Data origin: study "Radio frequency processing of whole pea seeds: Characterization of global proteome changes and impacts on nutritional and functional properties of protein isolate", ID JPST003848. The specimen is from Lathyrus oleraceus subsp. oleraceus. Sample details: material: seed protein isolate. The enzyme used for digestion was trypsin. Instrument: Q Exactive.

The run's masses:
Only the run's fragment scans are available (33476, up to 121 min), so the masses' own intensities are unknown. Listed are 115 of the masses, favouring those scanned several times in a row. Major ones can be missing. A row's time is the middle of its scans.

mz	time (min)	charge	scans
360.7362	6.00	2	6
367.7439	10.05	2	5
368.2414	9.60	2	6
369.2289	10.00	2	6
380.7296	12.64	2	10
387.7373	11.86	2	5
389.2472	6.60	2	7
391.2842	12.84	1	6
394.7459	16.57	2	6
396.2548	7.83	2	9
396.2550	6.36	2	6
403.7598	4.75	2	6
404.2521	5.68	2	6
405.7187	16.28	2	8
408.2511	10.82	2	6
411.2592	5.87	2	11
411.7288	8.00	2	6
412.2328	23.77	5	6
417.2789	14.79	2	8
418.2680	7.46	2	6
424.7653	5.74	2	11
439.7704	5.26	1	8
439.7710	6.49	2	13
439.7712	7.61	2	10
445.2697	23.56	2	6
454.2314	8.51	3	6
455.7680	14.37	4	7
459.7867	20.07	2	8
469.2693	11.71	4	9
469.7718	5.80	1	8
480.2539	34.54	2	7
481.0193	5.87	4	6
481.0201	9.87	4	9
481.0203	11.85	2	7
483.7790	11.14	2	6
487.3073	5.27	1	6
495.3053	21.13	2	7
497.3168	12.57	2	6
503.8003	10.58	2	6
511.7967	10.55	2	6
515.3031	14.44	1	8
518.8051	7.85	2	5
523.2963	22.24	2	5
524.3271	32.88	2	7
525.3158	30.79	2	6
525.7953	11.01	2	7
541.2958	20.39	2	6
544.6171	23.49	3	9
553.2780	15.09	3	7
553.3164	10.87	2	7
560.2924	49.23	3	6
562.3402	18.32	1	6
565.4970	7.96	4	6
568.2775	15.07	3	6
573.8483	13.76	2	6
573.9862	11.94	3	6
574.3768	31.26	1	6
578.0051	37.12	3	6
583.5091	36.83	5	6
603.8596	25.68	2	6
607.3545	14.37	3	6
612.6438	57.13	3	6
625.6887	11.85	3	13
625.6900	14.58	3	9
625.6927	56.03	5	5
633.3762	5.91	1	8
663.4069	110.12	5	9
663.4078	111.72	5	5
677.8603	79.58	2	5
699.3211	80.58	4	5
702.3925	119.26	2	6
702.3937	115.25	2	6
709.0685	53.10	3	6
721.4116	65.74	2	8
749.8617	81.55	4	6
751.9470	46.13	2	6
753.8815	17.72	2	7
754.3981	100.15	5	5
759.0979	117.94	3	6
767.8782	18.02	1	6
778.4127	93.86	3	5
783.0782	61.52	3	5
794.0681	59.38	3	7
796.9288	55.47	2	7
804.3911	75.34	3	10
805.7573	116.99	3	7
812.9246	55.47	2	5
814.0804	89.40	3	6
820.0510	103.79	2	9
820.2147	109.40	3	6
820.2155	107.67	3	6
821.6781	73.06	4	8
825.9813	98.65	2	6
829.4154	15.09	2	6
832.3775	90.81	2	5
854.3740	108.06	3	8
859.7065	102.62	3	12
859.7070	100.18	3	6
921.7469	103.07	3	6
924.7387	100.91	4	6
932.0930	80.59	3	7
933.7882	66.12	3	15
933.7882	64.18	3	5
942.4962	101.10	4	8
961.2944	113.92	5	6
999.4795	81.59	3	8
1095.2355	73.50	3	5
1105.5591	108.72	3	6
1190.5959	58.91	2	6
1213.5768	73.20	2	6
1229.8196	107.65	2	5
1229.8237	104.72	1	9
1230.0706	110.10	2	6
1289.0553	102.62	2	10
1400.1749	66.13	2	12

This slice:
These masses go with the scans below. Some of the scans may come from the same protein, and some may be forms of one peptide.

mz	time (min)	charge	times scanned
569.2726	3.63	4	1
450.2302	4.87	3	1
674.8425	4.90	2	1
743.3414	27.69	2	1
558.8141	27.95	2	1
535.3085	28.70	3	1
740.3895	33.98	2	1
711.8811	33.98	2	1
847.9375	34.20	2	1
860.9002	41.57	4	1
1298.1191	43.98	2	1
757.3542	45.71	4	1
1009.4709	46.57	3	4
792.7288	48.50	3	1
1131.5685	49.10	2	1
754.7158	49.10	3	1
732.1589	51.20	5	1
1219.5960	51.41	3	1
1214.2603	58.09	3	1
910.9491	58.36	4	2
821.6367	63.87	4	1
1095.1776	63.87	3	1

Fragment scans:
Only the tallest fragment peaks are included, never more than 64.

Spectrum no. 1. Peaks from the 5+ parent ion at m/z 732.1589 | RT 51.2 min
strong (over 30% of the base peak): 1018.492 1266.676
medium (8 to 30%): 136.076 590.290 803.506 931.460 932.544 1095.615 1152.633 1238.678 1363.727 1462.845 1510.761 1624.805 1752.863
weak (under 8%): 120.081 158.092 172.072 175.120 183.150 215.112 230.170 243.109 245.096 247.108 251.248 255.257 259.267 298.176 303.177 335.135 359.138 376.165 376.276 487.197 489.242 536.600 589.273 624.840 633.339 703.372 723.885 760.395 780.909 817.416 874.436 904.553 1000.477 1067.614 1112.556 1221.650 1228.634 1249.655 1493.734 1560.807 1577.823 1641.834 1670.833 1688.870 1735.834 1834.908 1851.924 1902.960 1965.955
Interpretation: (tmt)-K(tmt)TDEYGNPM(ox)NQVDQYGNPISGGGGLTGEAGR
Estimated confidence: 0.99
Competing matches: none
From: Dehydrin DHN2 (DHN2, P28640)
Peak assignments:
175.12,y1
303.18,y3
489.24,y5
590.29,y6
703.37,y7
760.40,y8
817.42,y9
874.44,y10
931.46,y11
1018.49,y12
1228.63,y14
803.51,b3
932.54,b4
1095.62,b5
1152.63,b6
1266.68,b7
1363.73,b8
1510.76,b9
1624.81,b10
1752.86,b11
1851.92,b12
158.09,y1-NH3
215.11,y2-NH3
1000.48,y12-H2O
1249.66,b7-NH3
624.84,b7-H2O(2+)
1493.73,b9-NH3
1560.81,b10-CH4SO
1688.87,b11-CH4SO
1735.83,b11-NH3
1834.91,b12-NH3
1902.96,b13-CH4SO
904.55,a4
1067.61,a5
1238.68,a7
172.07,internal-GN
243.11,internal-NQ
245.10,internal-PM(ox)
298.18,internal-PIS
335.14,internal-YGN
359.14,internal-NPM(ox)
487.20,internal-PM(ox)NQ
136.08,imm Y
230.17,whole tag

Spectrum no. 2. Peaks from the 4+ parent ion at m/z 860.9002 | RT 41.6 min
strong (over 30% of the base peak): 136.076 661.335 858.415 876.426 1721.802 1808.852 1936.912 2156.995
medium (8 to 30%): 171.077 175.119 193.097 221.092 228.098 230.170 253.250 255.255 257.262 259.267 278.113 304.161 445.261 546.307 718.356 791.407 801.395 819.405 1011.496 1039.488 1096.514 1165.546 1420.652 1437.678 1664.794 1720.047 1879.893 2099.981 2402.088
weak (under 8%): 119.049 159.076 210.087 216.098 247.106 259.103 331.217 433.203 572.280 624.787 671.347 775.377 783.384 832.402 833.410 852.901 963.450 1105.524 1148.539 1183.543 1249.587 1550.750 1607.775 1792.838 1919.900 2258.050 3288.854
Interpretation: (tmt)-TNTDGTGYGSTGYGASGGGIGNTGQEYVREER
Estimated confidence: 0.99
Competing matches: none
From: a variant or close relative of Dehydrin DHN2 (DHN2, P28640)
Peak assignments:
175.12,y1
304.16,y2
433.20,y3
1437.68,y12
1550.75,y13
1607.78,y14
1664.79,y15
1808.85,y17
1879.89,y18
1936.91,y19
2099.98,y20
2157.00,y21
2258.05,y22
2402.09,y24
331.22,b1
445.26,b2
546.31,b3
661.34,b4
718.36,b5
819.41,b6
876.43,b7
1039.49,b8
1096.51,b9
1183.54,b10
572.28,y4-NH3
671.35,y5-NH3
963.45,y7-NH3
1148.54,y9-NH3
1249.59,y10-NH3
1420.65,y12-NH3
852.90,y16-NH3(2+)
1919.90,y19-NH3
801.40,b6-H2O
858.42,b7-H2O
791.41,a6
1011.50,a8
159.08,internal-GT
193.10,internal-GY-CO
216.10,internal-NT
221.09,internal-GY
259.10,internal-SGGG
278.11,internal-GYG
136.08,imm Y
230.17,whole tag

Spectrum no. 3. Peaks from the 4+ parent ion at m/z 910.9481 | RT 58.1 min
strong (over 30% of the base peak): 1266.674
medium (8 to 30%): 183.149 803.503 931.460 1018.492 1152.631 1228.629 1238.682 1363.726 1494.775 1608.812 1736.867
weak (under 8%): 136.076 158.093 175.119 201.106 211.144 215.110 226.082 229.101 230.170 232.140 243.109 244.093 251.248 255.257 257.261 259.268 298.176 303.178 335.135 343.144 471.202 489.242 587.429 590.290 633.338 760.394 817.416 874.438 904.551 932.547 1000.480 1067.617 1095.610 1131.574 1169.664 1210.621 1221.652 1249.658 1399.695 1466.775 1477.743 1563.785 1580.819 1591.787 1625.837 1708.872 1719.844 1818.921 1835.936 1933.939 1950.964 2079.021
Compared with scan 1, the neutral mass is about 15.99 Da lighter. Shared peaks include that scan's y5, y6, y8, y9, y10, y11, y12 and y14. Moved by the same mass: scan 1's b9 to 1494.78, b10 to 1608.81, b11 to 1736.87, b12 to 1835.94.
Interpretation: (tmt)-K(tmt)TDEYGNPMNQVDQYGNPISGGGGLTGEAGR
Estimated confidence: 0.99
Competing matches: none
From: Dehydrin DHN2 (DHN2, P28640)
Peak assignments:
175.12,y1
232.14,y2
303.18,y3
489.24,y5
590.29,y6
760.39,y8
817.42,y9
874.44,y10
931.46,y11
1018.49,y12
1131.57,y13
1228.63,y14
1399.70,y16
587.43,b1
803.50,b3
932.55,b4
1095.61,b5
1152.63,b6
1266.67,b7
1363.73,b8
1494.78,b9
1608.81,b10
1736.87,b11
1835.94,b12
1950.96,b13
2079.02,b14
158.09,y1-NH3
1000.48,y12-H2O
1210.62,y14-H2O
1249.66,b7-NH3
1477.74,b9-NH3
1591.79,b10-NH3
1719.84,b11-NH3
1818.92,b12-NH3
1933.94,b13-NH3
904.55,a4
1067.62,a5
1238.68,a7
1466.78,a9
1580.82,a10
1708.87,a11
183.15,internal-PI-CO
201.11,internal-PM-CO
211.14,internal-PI
229.10,internal-PM
243.11,internal-NQ
244.09,internal-DQ
298.18,internal-PIS
335.14,internal-YGN
343.14,internal-NPM
471.20,internal-PMNQ
136.08,imm Y
230.17,whole tag

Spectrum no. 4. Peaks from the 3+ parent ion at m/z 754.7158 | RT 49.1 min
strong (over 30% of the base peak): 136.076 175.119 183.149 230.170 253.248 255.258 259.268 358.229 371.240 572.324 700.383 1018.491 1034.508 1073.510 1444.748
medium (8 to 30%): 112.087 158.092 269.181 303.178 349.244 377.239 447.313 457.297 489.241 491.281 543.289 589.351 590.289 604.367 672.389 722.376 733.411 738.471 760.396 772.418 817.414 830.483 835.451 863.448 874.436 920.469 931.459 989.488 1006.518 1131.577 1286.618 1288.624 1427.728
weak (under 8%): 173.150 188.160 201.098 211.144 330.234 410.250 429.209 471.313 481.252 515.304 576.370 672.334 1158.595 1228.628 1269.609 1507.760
Against scan 3, the neutral mass is about 1378.64 Da lighter. Shared peaks include scan 3's y5, y6, y8, y9, y10, y11, y12 and y14. Shifted by that mass: that scan's b11 to 358.23 (b1 here), b12 to 457.30 (b2 here), b13 to 572.32 (b3 here), b14 to 700.38 (b4 here).
Interpretation: (tmt)-QVDQYGNPISGGGGLTGEAGR
Estimated confidence: 0.99
Competing matches: none
From: Dehydrin DHN2 (DHN2, P28640) (or a close relative)
Peak assignments:
175.12,y1
303.18,y3
489.24,y5
590.29,y6
760.40,y8
817.41,y9
874.44,y10
931.46,y11
1018.49,y12
1228.63,y14
358.23,b1
457.30,b2
572.32,b3
700.38,b4
863.45,b5
920.47,b6
1034.51,b7
158.09,y1-NH3
429.21,y10-NH3(2+)
330.23,a1
672.39,a4
835.45,a5
1006.52,a7
1131.58,p(2+)
183.15,internal-PI-CO
211.14,internal-PI
112.09,imm R-NH3
136.08,imm Y
230.17,whole tag

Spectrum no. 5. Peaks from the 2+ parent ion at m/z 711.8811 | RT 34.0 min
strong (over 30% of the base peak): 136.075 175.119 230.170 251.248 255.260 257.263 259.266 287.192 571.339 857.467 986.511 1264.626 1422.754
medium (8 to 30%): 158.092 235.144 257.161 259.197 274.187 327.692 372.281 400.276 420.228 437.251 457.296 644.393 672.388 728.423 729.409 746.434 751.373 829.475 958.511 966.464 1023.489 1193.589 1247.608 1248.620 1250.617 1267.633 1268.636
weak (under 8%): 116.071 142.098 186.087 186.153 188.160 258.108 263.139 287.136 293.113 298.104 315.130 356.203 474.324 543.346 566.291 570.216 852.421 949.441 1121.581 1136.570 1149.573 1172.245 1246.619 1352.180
Interpretation: (tmt)-GIGNTGQEYVR
Estimated confidence: 0.99
Competing matches: none
From: Dehydrin DHN2 (DHN2, P28640) (or a close relative)
Peak assignments:
175.12,y1
274.19,y2
437.25,y3
566.29,y4
751.37,y6
852.42,y7
966.46,y8
1023.49,y9
1136.57,y10
287.19,b1
400.28,b2
457.30,b3
571.34,b4
672.39,b5
729.41,b6
857.47,b7
986.51,b8
1149.57,b9
158.09,y1-NH3
257.16,y2-NH3
420.23,y3-NH3
949.44,y8-NH3
259.20,a1
372.28,a2
543.35,a4
644.39,a5
829.48,a7
958.51,a8
1121.58,a9
1422.75,p
287.14,internal-TGQ
315.13,internal-GQE
136.08,imm Y
230.17,whole tag

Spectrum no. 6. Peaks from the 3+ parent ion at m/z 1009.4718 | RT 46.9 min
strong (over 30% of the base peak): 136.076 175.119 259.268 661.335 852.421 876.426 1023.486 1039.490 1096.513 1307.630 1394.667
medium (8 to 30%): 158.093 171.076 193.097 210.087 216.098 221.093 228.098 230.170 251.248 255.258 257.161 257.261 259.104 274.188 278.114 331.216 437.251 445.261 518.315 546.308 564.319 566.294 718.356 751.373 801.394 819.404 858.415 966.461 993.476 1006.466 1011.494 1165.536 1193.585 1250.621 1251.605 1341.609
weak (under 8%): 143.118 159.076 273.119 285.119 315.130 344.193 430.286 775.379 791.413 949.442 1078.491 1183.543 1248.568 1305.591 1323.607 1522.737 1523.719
Relative to scan 2, this peptide measures about 414.18 Da lighter. Recurring here: that scan's b4, b5, b6, b7, b8, b9, b10 and y1. Moved by the same mass: that scan's y12 to 1023.49 (y9 here), y14 to 1193.59 (y11 here), y15 to 1250.62 (y12 here), y17 to 1394.67 (y14 here), y19 to 1522.74 (y16 here).
Interpretation: (tmt)-TNTDGTGYGSTGYGASGGGIGNTGQEYVR
Estimated confidence: 0.99
Competing matches: none
From: a variant or close relative of Dehydrin DHN2 (DHN2, P28640)
Peak assignments:
175.12,y1
274.19,y2
437.25,y3
566.29,y4
751.37,y6
852.42,y7
966.46,y8
1023.49,y9
1193.59,y11
1250.62,y12
1307.63,y13
1394.67,y14
1522.74,y16
331.22,b1
445.26,b2
546.31,b3
661.34,b4
718.36,b5
819.40,b6
876.43,b7
1039.49,b8
1096.51,b9
1183.54,b10
1341.61,b12
158.09,y1-NH3
257.16,y2-NH3
949.44,y8-NH3
1006.47,y9-NH3
801.39,b6-H2O
858.42,b7-H2O
1078.49,b9-H2O
1165.54,b10-H2O
1323.61,b12-H2O
518.32,a3
791.41,a6
1011.49,a8
159.08,internal-GT
193.10,internal-GY-CO
216.10,internal-NT
221.09,internal-GY
259.10,internal-SGGG
273.12,internal-GNT
278.11,internal-GYG
315.13,internal-GQE
136.08,imm Y
230.17,whole tag

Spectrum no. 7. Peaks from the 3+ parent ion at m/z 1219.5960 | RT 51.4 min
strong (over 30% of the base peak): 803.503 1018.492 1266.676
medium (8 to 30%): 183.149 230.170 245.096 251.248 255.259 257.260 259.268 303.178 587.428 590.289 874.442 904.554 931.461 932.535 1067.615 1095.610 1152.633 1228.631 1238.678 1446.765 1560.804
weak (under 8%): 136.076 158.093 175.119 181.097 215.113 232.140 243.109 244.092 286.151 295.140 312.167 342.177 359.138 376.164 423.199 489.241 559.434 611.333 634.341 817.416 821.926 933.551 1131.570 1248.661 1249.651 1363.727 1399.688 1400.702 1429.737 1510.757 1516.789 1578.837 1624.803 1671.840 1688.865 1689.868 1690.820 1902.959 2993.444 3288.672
The same neutral mass as scan 1, at another charge and at about the same time. Shared peaks include scan 1's y3, y5, y6, y9, y10, y11, y12 and y14.
Interpretation: (tmt)-K(tmt)TDEYGNPM(ox)NQVDQYGNPISGGGGLTGEAGR
Estimated confidence: 0.99
Competing matches: none
From: Dehydrin DHN2 (DHN2, P28640)
Peak assignments:
175.12,y1
232.14,y2
303.18,y3
489.24,y5
590.29,y6
817.42,y9
874.44,y10
931.46,y11
1018.49,y12
1131.57,y13
1228.63,y14
1399.69,y16
1690.82,y18
587.43,b1
803.50,b3
1095.61,b5
1152.63,b6
1266.68,b7
1363.73,b8
1510.76,b9
1624.80,b10
158.09,y1-NH3
215.11,y2-NH3
286.15,y3-NH3
1248.66,b7-H2O
1249.65,b7-NH3
1446.77,b9-CH4SO
1560.80,b10-CH4SO
1688.87,b11-CH4SO
1902.96,b13-CH4SO
559.43,a1
1067.62,a5
1238.68,a7
243.11,internal-NQ
244.09,internal-DQ
245.10,internal-PM(ox)
342.18,internal-NQV
359.14,internal-NPM(ox)
136.08,imm Y
230.17,whole tag
1689.87,b11-CH4SO+i

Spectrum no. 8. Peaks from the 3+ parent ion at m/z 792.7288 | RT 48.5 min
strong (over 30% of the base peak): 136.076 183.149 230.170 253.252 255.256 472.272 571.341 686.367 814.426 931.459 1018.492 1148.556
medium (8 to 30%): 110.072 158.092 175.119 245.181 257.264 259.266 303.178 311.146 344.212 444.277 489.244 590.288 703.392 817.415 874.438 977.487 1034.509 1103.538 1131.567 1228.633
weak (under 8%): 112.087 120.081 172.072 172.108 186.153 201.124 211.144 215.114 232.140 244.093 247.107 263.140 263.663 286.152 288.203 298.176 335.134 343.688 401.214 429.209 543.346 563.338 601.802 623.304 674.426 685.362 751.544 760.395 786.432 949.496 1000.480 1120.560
Compared with scan 4, the neutral mass is about 114.04 Da heavier. The peaks in common include that scan's y5, y6, y8, y9, y10, y11, y12 and y14. Moved by the same mass: scan 4's b1 to 472.27 (b2 here), b2 to 571.34 (b3 here), b3 to 686.37 (b4 here), b4 to 814.43 (b5 here), b5 to 977.49 (b6 here).
Interpretation: (tmt)-NQVDQYGNPISGGGGLTGEAGR
Estimated confidence: 0.99
Competing matches: none
From: Dehydrin DHN2 (DHN2, P28640) (or a close relative)
Peak assignments:
175.12,y1
232.14,y2
303.18,y3
489.24,y5
590.29,y6
760.40,y8
817.42,y9
874.44,y10
931.46,y11
1018.49,y12
1131.57,y13
1228.63,y14
344.21,b1
472.27,b2
571.34,b3
686.37,b4
814.43,b5
977.49,b6
1034.51,b7
1148.56,b8
158.09,y1-NH3
215.11,y2-NH3
286.15,y3-NH3
685.36,y7-H2O
429.21,y10-NH3(2+)
1000.48,y12-H2O
444.28,a2
543.35,a3
786.43,a5
949.50,a6
1120.56,a8
172.07,internal-GN
183.15,internal-PI-CO
201.12,internal-IS
211.14,internal-PI
244.09,internal-DQ
298.18,internal-PIS
335.13,internal-YGN
112.09,imm R-NH3
136.08,imm Y
230.17,whole tag

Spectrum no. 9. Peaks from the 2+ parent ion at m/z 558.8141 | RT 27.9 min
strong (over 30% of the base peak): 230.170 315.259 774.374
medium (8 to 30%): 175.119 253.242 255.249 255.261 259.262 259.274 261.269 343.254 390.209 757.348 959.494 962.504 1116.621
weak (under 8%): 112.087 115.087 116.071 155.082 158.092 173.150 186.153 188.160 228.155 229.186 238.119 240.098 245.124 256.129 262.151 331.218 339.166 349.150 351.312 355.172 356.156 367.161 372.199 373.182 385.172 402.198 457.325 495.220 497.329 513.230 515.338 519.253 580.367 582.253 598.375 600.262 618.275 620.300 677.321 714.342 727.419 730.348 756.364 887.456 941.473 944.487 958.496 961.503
Interpretation: (tmt)-IPGTEQSR
Estimated confidence: 0.99
Competing matches: none
From: Dehydrin DHN2 (DHN2, P28640) (or a close relative)
Peak assignments:
175.12,y1
262.15,y2
390.21,y3
519.25,y4
620.30,y5
677.32,y6
339.17,y6(2+)
774.37,y7
343.25,b1
497.33,b3
598.38,b4
727.42,b5
158.09,y1-NH3
245.12,y2-NH3
372.20,y3-H2O
373.18,y3-NH3
756.36,y7-H2O
757.35,y7-NH3
580.37,b4-H2O
315.26,a1
1116.62,p
238.12,internal-PGT-H2O
256.13,internal-PGT
385.17,internal-PGTE
513.23,internal-PGTEQ
600.26,internal-PGTEQS
112.09,imm R-NH3
230.17,whole tag

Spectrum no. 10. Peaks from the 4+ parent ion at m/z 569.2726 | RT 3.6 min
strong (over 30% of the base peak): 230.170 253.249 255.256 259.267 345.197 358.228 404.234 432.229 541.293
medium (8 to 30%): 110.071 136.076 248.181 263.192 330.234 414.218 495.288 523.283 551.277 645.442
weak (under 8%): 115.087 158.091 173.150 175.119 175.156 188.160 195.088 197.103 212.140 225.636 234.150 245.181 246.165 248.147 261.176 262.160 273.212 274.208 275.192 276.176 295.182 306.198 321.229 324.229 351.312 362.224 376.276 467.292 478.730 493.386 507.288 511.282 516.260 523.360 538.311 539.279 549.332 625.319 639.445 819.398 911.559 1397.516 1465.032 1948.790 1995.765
Interpretation: (tmt)-QHYGTTGGATDHGHGQQHR
Estimated confidence: 0.90
Competing matches: none
From: Dehydrin DHN2 (DHN2, P28640)
Peak assignments:
175.12,y1
625.32,y5
819.40,y7
478.73,y8(2+)
358.23,b1
495.29,b2
248.15,b2(2+)
516.26,b8(2+)
158.09,y1-NH3
330.23,a1
467.29,a2
110.07,imm H
136.08,imm Y
230.17,whole tag

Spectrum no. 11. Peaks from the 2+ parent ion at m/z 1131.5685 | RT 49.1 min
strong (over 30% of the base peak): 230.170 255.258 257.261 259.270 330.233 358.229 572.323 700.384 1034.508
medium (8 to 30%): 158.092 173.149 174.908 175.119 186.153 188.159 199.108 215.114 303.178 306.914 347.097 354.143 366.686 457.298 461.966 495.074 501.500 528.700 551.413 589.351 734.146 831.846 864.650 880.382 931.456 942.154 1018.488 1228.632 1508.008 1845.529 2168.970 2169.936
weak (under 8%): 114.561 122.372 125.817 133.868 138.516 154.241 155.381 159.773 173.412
Same neutral mass as scan 4, in a different charge state and at about the same time. The peaks in common include scan 4's b3, b4, b7, y1, y3, y11, y12 and y14.
Interpretation: (tmt)-QVDQYGNPISGGGGLTGEAGR
Estimated confidence: 0.90
Competing matches: none
From: Dehydrin DHN2 (DHN2, P28640) (or a close relative)
Peak assignments:
175.12,y1
303.18,y3
931.46,y11
1018.49,y12
1228.63,y14
358.23,b1
457.30,b2
572.32,b3
700.38,b4
1034.51,b7
158.09,y1-NH3
215.11,y2-NH3
330.23,a1
230.17,whole tag

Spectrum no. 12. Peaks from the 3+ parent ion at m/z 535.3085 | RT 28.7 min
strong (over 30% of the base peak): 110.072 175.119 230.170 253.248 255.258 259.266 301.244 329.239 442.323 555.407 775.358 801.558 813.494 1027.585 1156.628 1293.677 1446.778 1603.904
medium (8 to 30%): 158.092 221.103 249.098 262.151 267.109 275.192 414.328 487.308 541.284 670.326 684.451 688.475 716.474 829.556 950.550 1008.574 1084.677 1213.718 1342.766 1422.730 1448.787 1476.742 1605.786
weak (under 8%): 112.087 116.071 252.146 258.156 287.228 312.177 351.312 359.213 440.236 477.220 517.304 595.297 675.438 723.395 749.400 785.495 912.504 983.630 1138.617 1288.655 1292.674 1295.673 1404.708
Interpretation: (tmt)-EK(tmt)IPGTEQ(deam)SR
Estimated confidence: 0.98
Competing matches: none
From: Dehydrin DHN2 (DHN2, P28640) (or a close relative)
Peak assignments:
175.12,y1
262.15,y2
775.36,y7
359.21,b1
716.47,b2
829.56,b3
983.63,b5
1084.68,b6
1213.72,b7
1342.77,b8
158.09,y1-NH3
688.48,a2
801.56,a3
1603.90,p
112.09,imm R-NH3
230.17,whole tag

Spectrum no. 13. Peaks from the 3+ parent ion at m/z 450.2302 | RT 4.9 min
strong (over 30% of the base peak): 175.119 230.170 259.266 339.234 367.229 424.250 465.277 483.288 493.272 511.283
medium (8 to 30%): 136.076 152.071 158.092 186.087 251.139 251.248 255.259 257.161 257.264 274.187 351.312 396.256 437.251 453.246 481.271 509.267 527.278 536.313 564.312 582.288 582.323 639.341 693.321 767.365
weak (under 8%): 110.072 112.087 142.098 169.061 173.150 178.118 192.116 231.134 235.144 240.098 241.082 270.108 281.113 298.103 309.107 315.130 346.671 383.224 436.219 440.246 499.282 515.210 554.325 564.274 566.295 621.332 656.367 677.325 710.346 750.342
Interpretation: unassigned

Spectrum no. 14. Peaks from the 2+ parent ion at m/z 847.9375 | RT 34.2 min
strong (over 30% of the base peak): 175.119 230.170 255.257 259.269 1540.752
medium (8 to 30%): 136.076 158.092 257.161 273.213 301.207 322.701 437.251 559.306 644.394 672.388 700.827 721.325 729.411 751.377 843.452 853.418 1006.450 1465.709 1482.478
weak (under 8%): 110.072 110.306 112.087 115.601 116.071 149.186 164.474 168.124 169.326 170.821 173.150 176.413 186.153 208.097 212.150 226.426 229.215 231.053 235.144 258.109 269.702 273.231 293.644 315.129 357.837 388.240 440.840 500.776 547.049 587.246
Compared with scan 5, the neutral mass is about 272.11 Da heavier. Recurring here: that scan's y1, y3 and y6. Shifted by that mass: that scan's b1 to 559.31 (b5 here), b2 to 672.39 (b6 here), b3 to 729.41 (b7 here), b4 to 843.45 (b8 here).
Interpretation: (tmt)-ASGGGIGNTGQEYVR
Estimated confidence: 0.99
Competing matches: none
From: Dehydrin DHN2 (DHN2, P28640) (or a close relative)
Peak assignments:
175.12,y1
437.25,y3
751.38,y6
301.21,b1
388.24,b2
559.31,b5
672.39,b6
729.41,b7
843.45,b8
158.09,y1-NH3
257.16,y2-NH3
273.21,a1
644.39,a6
315.13,internal-GQE
112.09,imm R-NH3
136.08,imm Y
230.17,whole tag

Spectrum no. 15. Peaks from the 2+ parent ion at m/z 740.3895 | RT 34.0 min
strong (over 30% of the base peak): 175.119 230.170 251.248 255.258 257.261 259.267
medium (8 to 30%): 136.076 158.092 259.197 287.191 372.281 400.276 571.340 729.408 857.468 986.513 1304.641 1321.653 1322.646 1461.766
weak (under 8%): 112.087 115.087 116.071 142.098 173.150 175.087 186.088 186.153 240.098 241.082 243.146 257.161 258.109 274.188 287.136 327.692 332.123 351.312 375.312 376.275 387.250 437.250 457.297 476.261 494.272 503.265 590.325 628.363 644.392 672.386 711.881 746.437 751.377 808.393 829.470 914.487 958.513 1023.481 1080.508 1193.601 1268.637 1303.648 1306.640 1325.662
Compared with scan 5, the neutral mass is about 57.02 Da heavier. Recurring here: scan 5's b1, y1, y2, y3, y6 and y9. Moved by the same mass: scan 5's b2 to 457.30 (b3 here), b4 to 628.36 (b5 here), b5 to 729.41 (b6 here), b7 to 914.49 (b8 here), y10 to 1193.60 (y11 here).
Interpretation: (tmt)-GGIGNTGQEYVR
Estimated confidence: 0.80
Competing matches: (tmt)-GIGGNTGQEYVR [0.20]
From: Dehydrin DHN2 (DHN2, P28640) (or a close relative), if the peptide is right
Peak assignments (first sequence):
175.12,y1
274.19,y2
437.25,y3
751.38,y6
1023.48,y9
1193.60,y11
287.19,b1
457.30,b3
628.36,b5
729.41,b6
914.49,b8
158.09,y1-NH3
257.16,y2-NH3
259.20,a1
112.09,imm R-NH3
136.08,imm Y
230.17,whole tag

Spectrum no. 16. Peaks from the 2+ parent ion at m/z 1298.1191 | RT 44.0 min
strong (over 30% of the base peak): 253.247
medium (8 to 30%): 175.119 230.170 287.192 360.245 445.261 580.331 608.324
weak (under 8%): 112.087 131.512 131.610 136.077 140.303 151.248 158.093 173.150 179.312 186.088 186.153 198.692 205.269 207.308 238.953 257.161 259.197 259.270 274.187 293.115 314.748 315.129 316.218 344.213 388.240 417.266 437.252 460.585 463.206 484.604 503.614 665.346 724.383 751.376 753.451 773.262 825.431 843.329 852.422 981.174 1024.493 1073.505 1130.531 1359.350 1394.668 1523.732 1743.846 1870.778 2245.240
Compared with scan 6, this peptide measures about 431.17 Da lighter. Shared peaks include that scan's y1, y2, y3, y6, y7 and y14. Moved by the same mass: scan 6's b5 to 287.19 (b1 here), b6 to 388.24 (b2 here), b7 to 445.26 (b3 here), b8 to 608.32 (b4 here), b9 to 665.35 (b5 here).
Interpretation: (tmt)-GTGYGSTGYGASGGGIGNTGQEYVR
Estimated confidence: 0.99
Competing matches: none
From: Dehydrin DHN2 (DHN2, P28640)
Peak assignments:
175.12,y1
274.19,y2
437.25,y3
751.38,y6
852.42,y7
1394.67,y14
287.19,b1
388.24,b2
445.26,b3
608.32,b4
665.35,b5
1073.51,b9
1130.53,b10
158.09,y1-NH3
257.16,y2-NH3
259.20,a1
360.25,a2
417.27,a3
580.33,a4
315.13,internal-GQE
112.09,imm R-NH3
136.08,imm Y
230.17,whole tag

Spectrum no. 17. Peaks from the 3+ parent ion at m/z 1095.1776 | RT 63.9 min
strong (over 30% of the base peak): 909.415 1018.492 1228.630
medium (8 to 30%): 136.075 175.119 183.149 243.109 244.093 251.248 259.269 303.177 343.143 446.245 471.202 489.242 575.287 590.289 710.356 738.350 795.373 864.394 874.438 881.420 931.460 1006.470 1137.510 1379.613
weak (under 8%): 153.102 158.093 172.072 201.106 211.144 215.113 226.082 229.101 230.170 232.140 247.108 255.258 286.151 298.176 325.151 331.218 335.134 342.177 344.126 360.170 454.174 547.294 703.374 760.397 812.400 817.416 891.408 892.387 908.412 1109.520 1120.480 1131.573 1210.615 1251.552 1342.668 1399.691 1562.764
Compared with scan 3, the neutral mass is about 357.25 Da lighter. The peaks in common include that scan's y8, y9, y10, y11, y12, y13, y14 and y16. Shifted by that mass: that scan's b3 to 446.25 (b2 here), b4 to 575.29 (b3 here), b5 to 738.35 (b4 here), b6 to 795.37 (b5 here), b7 to 909.42 (b6 here).
Interpretation: (tmt)-TDEYGNPMNQVDQYGNPISGGGGLTGEAGR
Estimated confidence: 0.99
Competing matches: none
From: Dehydrin DHN2 (DHN2, P28640)
Peak assignments:
175.12,y1
232.14,y2
303.18,y3
489.24,y5
590.29,y6
703.37,y7
760.40,y8
817.42,y9
874.44,y10
931.46,y11
1018.49,y12
1131.57,y13
1228.63,y14
1342.67,y15
1399.69,y16
1562.76,y17
331.22,b1
446.25,b2
575.29,b3
738.35,b4
795.37,b5
909.42,b6
1006.47,b7
1137.51,b8
1251.55,b9
1379.61,b10
158.09,y1-NH3
215.11,y2-NH3
286.15,y3-NH3
1210.62,y14-H2O
891.41,b6-H2O
892.39,b6-NH3
1120.48,b8-NH3
547.29,a3
710.36,a4
881.42,a6
1109.52,a8
172.07,internal-GN
183.15,internal-PI-CO
201.11,internal-PM-CO
211.14,internal-PI
229.10,internal-PM
243.11,internal-NQ
244.09,internal-DQ
298.18,internal-PIS
335.13,internal-YGN
342.18,internal-NQV
343.14,internal-NPM
471.20,internal-PMNQ
136.08,imm Y
230.17,whole tag

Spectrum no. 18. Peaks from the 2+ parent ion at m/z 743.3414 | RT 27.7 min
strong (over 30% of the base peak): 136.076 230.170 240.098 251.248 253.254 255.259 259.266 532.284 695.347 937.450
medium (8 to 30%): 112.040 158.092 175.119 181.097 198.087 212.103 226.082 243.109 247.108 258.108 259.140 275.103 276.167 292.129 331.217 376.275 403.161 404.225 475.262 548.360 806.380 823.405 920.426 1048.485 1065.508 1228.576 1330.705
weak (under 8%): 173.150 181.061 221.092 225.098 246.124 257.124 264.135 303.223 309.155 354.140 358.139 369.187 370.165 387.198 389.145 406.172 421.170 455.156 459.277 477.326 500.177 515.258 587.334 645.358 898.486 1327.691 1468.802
Interpretation: (ac)-SQYQNQYGAQTR
Estimated confidence: 0.99
Competing matches: none
From: Dehydrin DHN2 (DHN2, P28640)
Peak assignments:
175.12,y1
276.17,y2
404.23,y3
475.26,y4
532.28,y5
695.35,y6
823.41,y7
937.45,y8
1065.51,y9
1228.58,y10
258.11,b2
421.17,b3
158.09,y1-NH3
259.14,y2-NH3
387.20,y3-NH3
515.26,y5-NH3
806.38,y7-NH3
920.43,y8-NH3
1048.49,y9-NH3
240.10,b2-H2O
403.16,b3-H2O
221.09,internal-YG
243.11,internal-QN
257.12,internal-GAQ
264.14,internal-QY-CO
292.13,internal-QY
406.17,internal-YQN
136.08,imm Y

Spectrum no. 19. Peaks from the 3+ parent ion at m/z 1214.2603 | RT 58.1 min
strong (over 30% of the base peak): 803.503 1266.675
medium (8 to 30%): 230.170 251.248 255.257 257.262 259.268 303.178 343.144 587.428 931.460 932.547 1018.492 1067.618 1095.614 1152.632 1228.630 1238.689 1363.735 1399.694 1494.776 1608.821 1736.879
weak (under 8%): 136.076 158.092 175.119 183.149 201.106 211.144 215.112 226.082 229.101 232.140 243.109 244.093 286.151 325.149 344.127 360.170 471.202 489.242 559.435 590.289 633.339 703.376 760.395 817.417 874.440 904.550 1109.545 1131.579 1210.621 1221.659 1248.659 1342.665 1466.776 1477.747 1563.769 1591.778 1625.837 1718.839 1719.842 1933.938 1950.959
The same neutral mass as scan 3, in a different charge state and at about the same time. Shared peaks include scan 3's y8, y9, y10, y11, y12, y13, y14 and y16.
Interpretation: (tmt)-K(tmt)TDEYGNPMNQVDQYGNPISGGGGLTGEAGR
Estimated confidence: 0.99
Competing matches: none
From: Dehydrin DHN2 (DHN2, P28640)
Peak assignments:
175.12,y1
232.14,y2
303.18,y3
489.24,y5
590.29,y6
703.38,y7
760.40,y8
817.42,y9
874.44,y10
931.46,y11
1018.49,y12
1131.58,y13
1228.63,y14
1342.67,y15
1399.69,y16
587.43,b1
803.50,b3
932.55,b4
1095.61,b5
1152.63,b6
1266.68,b7
1363.74,b8
1494.78,b9
1608.82,b10
1736.88,b11
1950.96,b13
158.09,y1-NH3
215.11,y2-NH3
286.15,y3-NH3
1210.62,y14-H2O
1248.66,b7-H2O
1477.75,b9-NH3
1591.78,b10-NH3
1719.84,b11-NH3
1933.94,b13-NH3
559.44,a1
904.55,a4
1067.62,a5
1466.78,a9
183.15,internal-PI-CO
201.11,internal-PM-CO
211.14,internal-PI
229.10,internal-PM
243.11,internal-NQ
244.09,internal-DQ
343.14,internal-NPM
471.20,internal-PMNQ
136.08,imm Y
230.17,whole tag

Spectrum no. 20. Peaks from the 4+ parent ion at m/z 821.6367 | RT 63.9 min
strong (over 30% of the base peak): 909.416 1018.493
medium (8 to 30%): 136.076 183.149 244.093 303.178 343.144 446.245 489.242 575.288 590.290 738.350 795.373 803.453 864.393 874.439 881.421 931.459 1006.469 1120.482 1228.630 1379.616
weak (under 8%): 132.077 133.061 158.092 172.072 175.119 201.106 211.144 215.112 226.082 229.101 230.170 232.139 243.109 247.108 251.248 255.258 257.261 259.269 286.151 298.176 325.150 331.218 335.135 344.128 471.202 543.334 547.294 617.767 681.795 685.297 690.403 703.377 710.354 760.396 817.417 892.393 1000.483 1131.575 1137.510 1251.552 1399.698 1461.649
The same neutral mass as scan 17, at another charge and at about the same time. Recurring here: scan 17's y8, y9, y10, y11, y12, y13, y14 and y16.
Interpretation: (tmt)-TDEYGNPMNQVDQYGNPISGGGGLTGEAGR
Estimated confidence: 0.99
Competing matches: none
From: Dehydrin DHN2 (DHN2, P28640)
Peak assignments:
175.12,y1
232.14,y2
303.18,y3
489.24,y5
590.29,y6
703.38,y7
760.40,y8
817.42,y9
874.44,y10
931.46,y11
1018.49,y12
1131.58,y13
1228.63,y14
1399.70,y16
331.22,b1
446.25,b2
575.29,b3
738.35,b4
795.37,b5
909.42,b6
1006.47,b7
1137.51,b8
1251.55,b9
1379.62,b10
158.09,y1-NH3
215.11,y2-NH3
286.15,y3-NH3
1000.48,y12-H2O
892.39,b6-NH3
1120.48,b8-NH3
1461.65,b11-NH3
547.29,a3
710.35,a4
881.42,a6
172.07,internal-GN
183.15,internal-PI-CO
201.11,internal-PM-CO
211.14,internal-PI
229.10,internal-PM
243.11,internal-NQ
244.09,internal-DQ
298.18,internal-PIS
335.14,internal-YGN
343.14,internal-NPM
471.20,internal-PMNQ
685.30,internal-PMNQVD
136.08,imm Y
230.17,whole tag

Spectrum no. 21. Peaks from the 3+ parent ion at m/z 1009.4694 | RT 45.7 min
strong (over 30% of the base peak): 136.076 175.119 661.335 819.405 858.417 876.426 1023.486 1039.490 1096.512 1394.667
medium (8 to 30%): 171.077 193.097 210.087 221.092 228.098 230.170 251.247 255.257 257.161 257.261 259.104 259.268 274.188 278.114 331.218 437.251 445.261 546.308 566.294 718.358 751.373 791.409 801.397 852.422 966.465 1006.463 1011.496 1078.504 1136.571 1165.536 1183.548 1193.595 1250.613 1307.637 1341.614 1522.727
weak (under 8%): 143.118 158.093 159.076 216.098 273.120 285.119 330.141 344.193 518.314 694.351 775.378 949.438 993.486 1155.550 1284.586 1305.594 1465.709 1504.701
The same precursor as scan 6. Shared peaks include that scan's y7, y8, y9, y11, y12, y13, y14 and y16.
Interpretation: (tmt)-TNTDGTGYGSTGYGASGGGIGNTGQEYVR
Estimated confidence: 0.99
Competing matches: none
From: a variant or close relative of Dehydrin DHN2 (DHN2, P28640)
Peak assignments:
175.12,y1
274.19,y2
437.25,y3
566.29,y4
694.35,y5
751.37,y6
852.42,y7
966.47,y8
1023.49,y9
1136.57,y10
1193.60,y11
1250.61,y12
1307.64,y13
1394.67,y14
1465.71,y15
1522.73,y16
331.22,b1
445.26,b2
546.31,b3
661.34,b4
718.36,b5
819.41,b6
876.43,b7
1039.49,b8
1096.51,b9
1183.55,b10
1284.59,b11
1341.61,b12
158.09,y1-NH3
257.16,y2-NH3
949.44,y8-NH3
1006.46,y9-NH3
801.40,b6-H2O
858.42,b7-H2O
1078.50,b9-H2O
1165.54,b10-H2O
518.31,a3
791.41,a6
1011.50,a8
1155.55,a10
159.08,internal-GT
193.10,internal-GY-CO
216.10,internal-NT
221.09,internal-GY
259.10,internal-SGGG
273.12,internal-GNT
278.11,internal-GYG
330.14,internal-GNTG
136.08,imm Y
230.17,whole tag

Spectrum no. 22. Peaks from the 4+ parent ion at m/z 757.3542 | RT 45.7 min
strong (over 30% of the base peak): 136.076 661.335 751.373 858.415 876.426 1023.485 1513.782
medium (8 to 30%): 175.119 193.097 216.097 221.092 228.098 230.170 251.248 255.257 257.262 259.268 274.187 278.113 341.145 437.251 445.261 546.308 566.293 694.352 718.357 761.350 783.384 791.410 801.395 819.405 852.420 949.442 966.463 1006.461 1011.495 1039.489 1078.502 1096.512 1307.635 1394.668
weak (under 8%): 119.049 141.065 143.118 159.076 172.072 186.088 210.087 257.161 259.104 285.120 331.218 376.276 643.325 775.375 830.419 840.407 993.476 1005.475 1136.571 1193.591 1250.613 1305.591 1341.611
Same neutral mass as scan 21, at another charge and at about the same time. The peaks in common include scan 21's y7, y8, y9, y10, y11, y12, y13 and y14.
Interpretation: (tmt)-TNTDGTGYGSTGYGASGGGIGNTGQEYVR
Estimated confidence: 0.99
Competing matches: none
From: a variant or close relative of Dehydrin DHN2 (DHN2, P28640)
Peak assignments:
175.12,y1
274.19,y2
437.25,y3
566.29,y4
694.35,y5
751.37,y6
852.42,y7
966.46,y8
1023.49,y9
1136.57,y10
1193.59,y11
1250.61,y12
1307.64,y13
1394.67,y14
331.22,b1
445.26,b2
546.31,b3
661.34,b4
718.36,b5
819.41,b6
876.43,b7
1039.49,b8
1096.51,b9
1341.61,b12
257.16,y2-NH3
949.44,y8-NH3
1005.48,y9-H2O
1006.46,y9-NH3
643.33,b4-H2O
801.40,b6-H2O
858.42,b7-H2O
1078.50,b9-H2O
791.41,a6
1011.50,a8
141.07,internal-GT-H2O
159.08,internal-GT
172.07,internal-GN
186.09,internal-GQ
193.10,internal-GY-CO
216.10,internal-NT
221.09,internal-GY
259.10,internal-SGGG
278.11,internal-GYG
136.08,imm Y
230.17,whole tag

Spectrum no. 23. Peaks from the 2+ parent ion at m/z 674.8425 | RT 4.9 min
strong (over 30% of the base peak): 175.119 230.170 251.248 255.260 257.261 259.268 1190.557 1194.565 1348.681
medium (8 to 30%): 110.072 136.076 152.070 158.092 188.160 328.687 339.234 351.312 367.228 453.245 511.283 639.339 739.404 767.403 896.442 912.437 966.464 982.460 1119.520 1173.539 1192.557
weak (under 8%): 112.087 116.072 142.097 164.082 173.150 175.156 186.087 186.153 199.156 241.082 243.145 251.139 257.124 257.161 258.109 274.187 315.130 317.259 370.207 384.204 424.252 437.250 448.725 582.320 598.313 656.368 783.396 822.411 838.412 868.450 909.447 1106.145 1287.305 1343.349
Interpretation: no reliable match

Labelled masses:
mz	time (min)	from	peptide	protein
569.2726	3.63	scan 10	(tmt)-QHYGTTGGATDHGHGQQHR	DHN2
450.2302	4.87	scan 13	unknown	-
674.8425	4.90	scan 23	unknown	-
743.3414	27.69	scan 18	(ac)-SQYQNQYGAQTR	DHN2
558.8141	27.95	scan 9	(tmt)-IPGTEQSR	DHN2 (or a close relative)
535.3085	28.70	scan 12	(tmt)-EK(tmt)IPGTEQ(deam)SR	DHN2 (or a close relative)
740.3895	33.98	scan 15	(tmt)-GGIGNTGQEYVR (uncertain)	DHN2 (or a close relative), if the peptide is right
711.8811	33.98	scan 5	(tmt)-GIGNTGQEYVR	DHN2 (or a close relative)
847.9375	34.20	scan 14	(tmt)-ASGGGIGNTGQEYVR	DHN2 (or a close relative)
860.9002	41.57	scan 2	(tmt)-TNTDGTGYGSTGYGASGGGIGNTGQEYVREER	a variant or close relative of DHN2
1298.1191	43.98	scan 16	(tmt)-GTGYGSTGYGASGGGIGNTGQEYVR	DHN2
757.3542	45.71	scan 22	(tmt)-TNTDGTGYGSTGYGASGGGIGNTGQEYVR	a variant or close relative of DHN2
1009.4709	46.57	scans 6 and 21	(tmt)-TNTDGTGYGSTGYGASGGGIGNTGQEYVR	a variant or close relative of DHN2
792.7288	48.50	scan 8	(tmt)-NQVDQYGNPISGGGGLTGEAGR	DHN2 (or a close relative)
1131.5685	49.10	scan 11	(tmt)-QVDQYGNPISGGGGLTGEAGR	DHN2 (or a close relative)
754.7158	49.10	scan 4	(tmt)-QVDQYGNPISGGGGLTGEAGR	DHN2 (or a close relative)
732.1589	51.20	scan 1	(tmt)-K(tmt)TDEYGNPM(ox)NQVDQYGNPISGGGGLTGEAGR	DHN2
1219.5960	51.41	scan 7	(tmt)-K(tmt)TDEYGNPM(ox)NQVDQYGNPISGGGGLTGEAGR	DHN2
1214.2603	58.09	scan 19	(tmt)-K(tmt)TDEYGNPMNQVDQYGNPISGGGGLTGEAGR	DHN2
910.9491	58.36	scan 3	(tmt)-K(tmt)TDEYGNPMNQVDQYGNPISGGGGLTGEAGR	DHN2
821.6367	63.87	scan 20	(tmt)-TDEYGNPMNQVDQYGNPISGGGGLTGEAGR	DHN2
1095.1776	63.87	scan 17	(tmt)-TDEYGNPMNQVDQYGNPISGGGGLTGEAGR	DHN2

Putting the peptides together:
- Scans 1, 2, 3, 4, 5, 6, 7, 8, 9, 10, 11, 12, 14, 16, 17, 18, 19, 20, 21 and 22: 13 peptides of Dehydrin DHN2 (DHN2, P28640) or of its close relatives. Scan 15 may belong here too.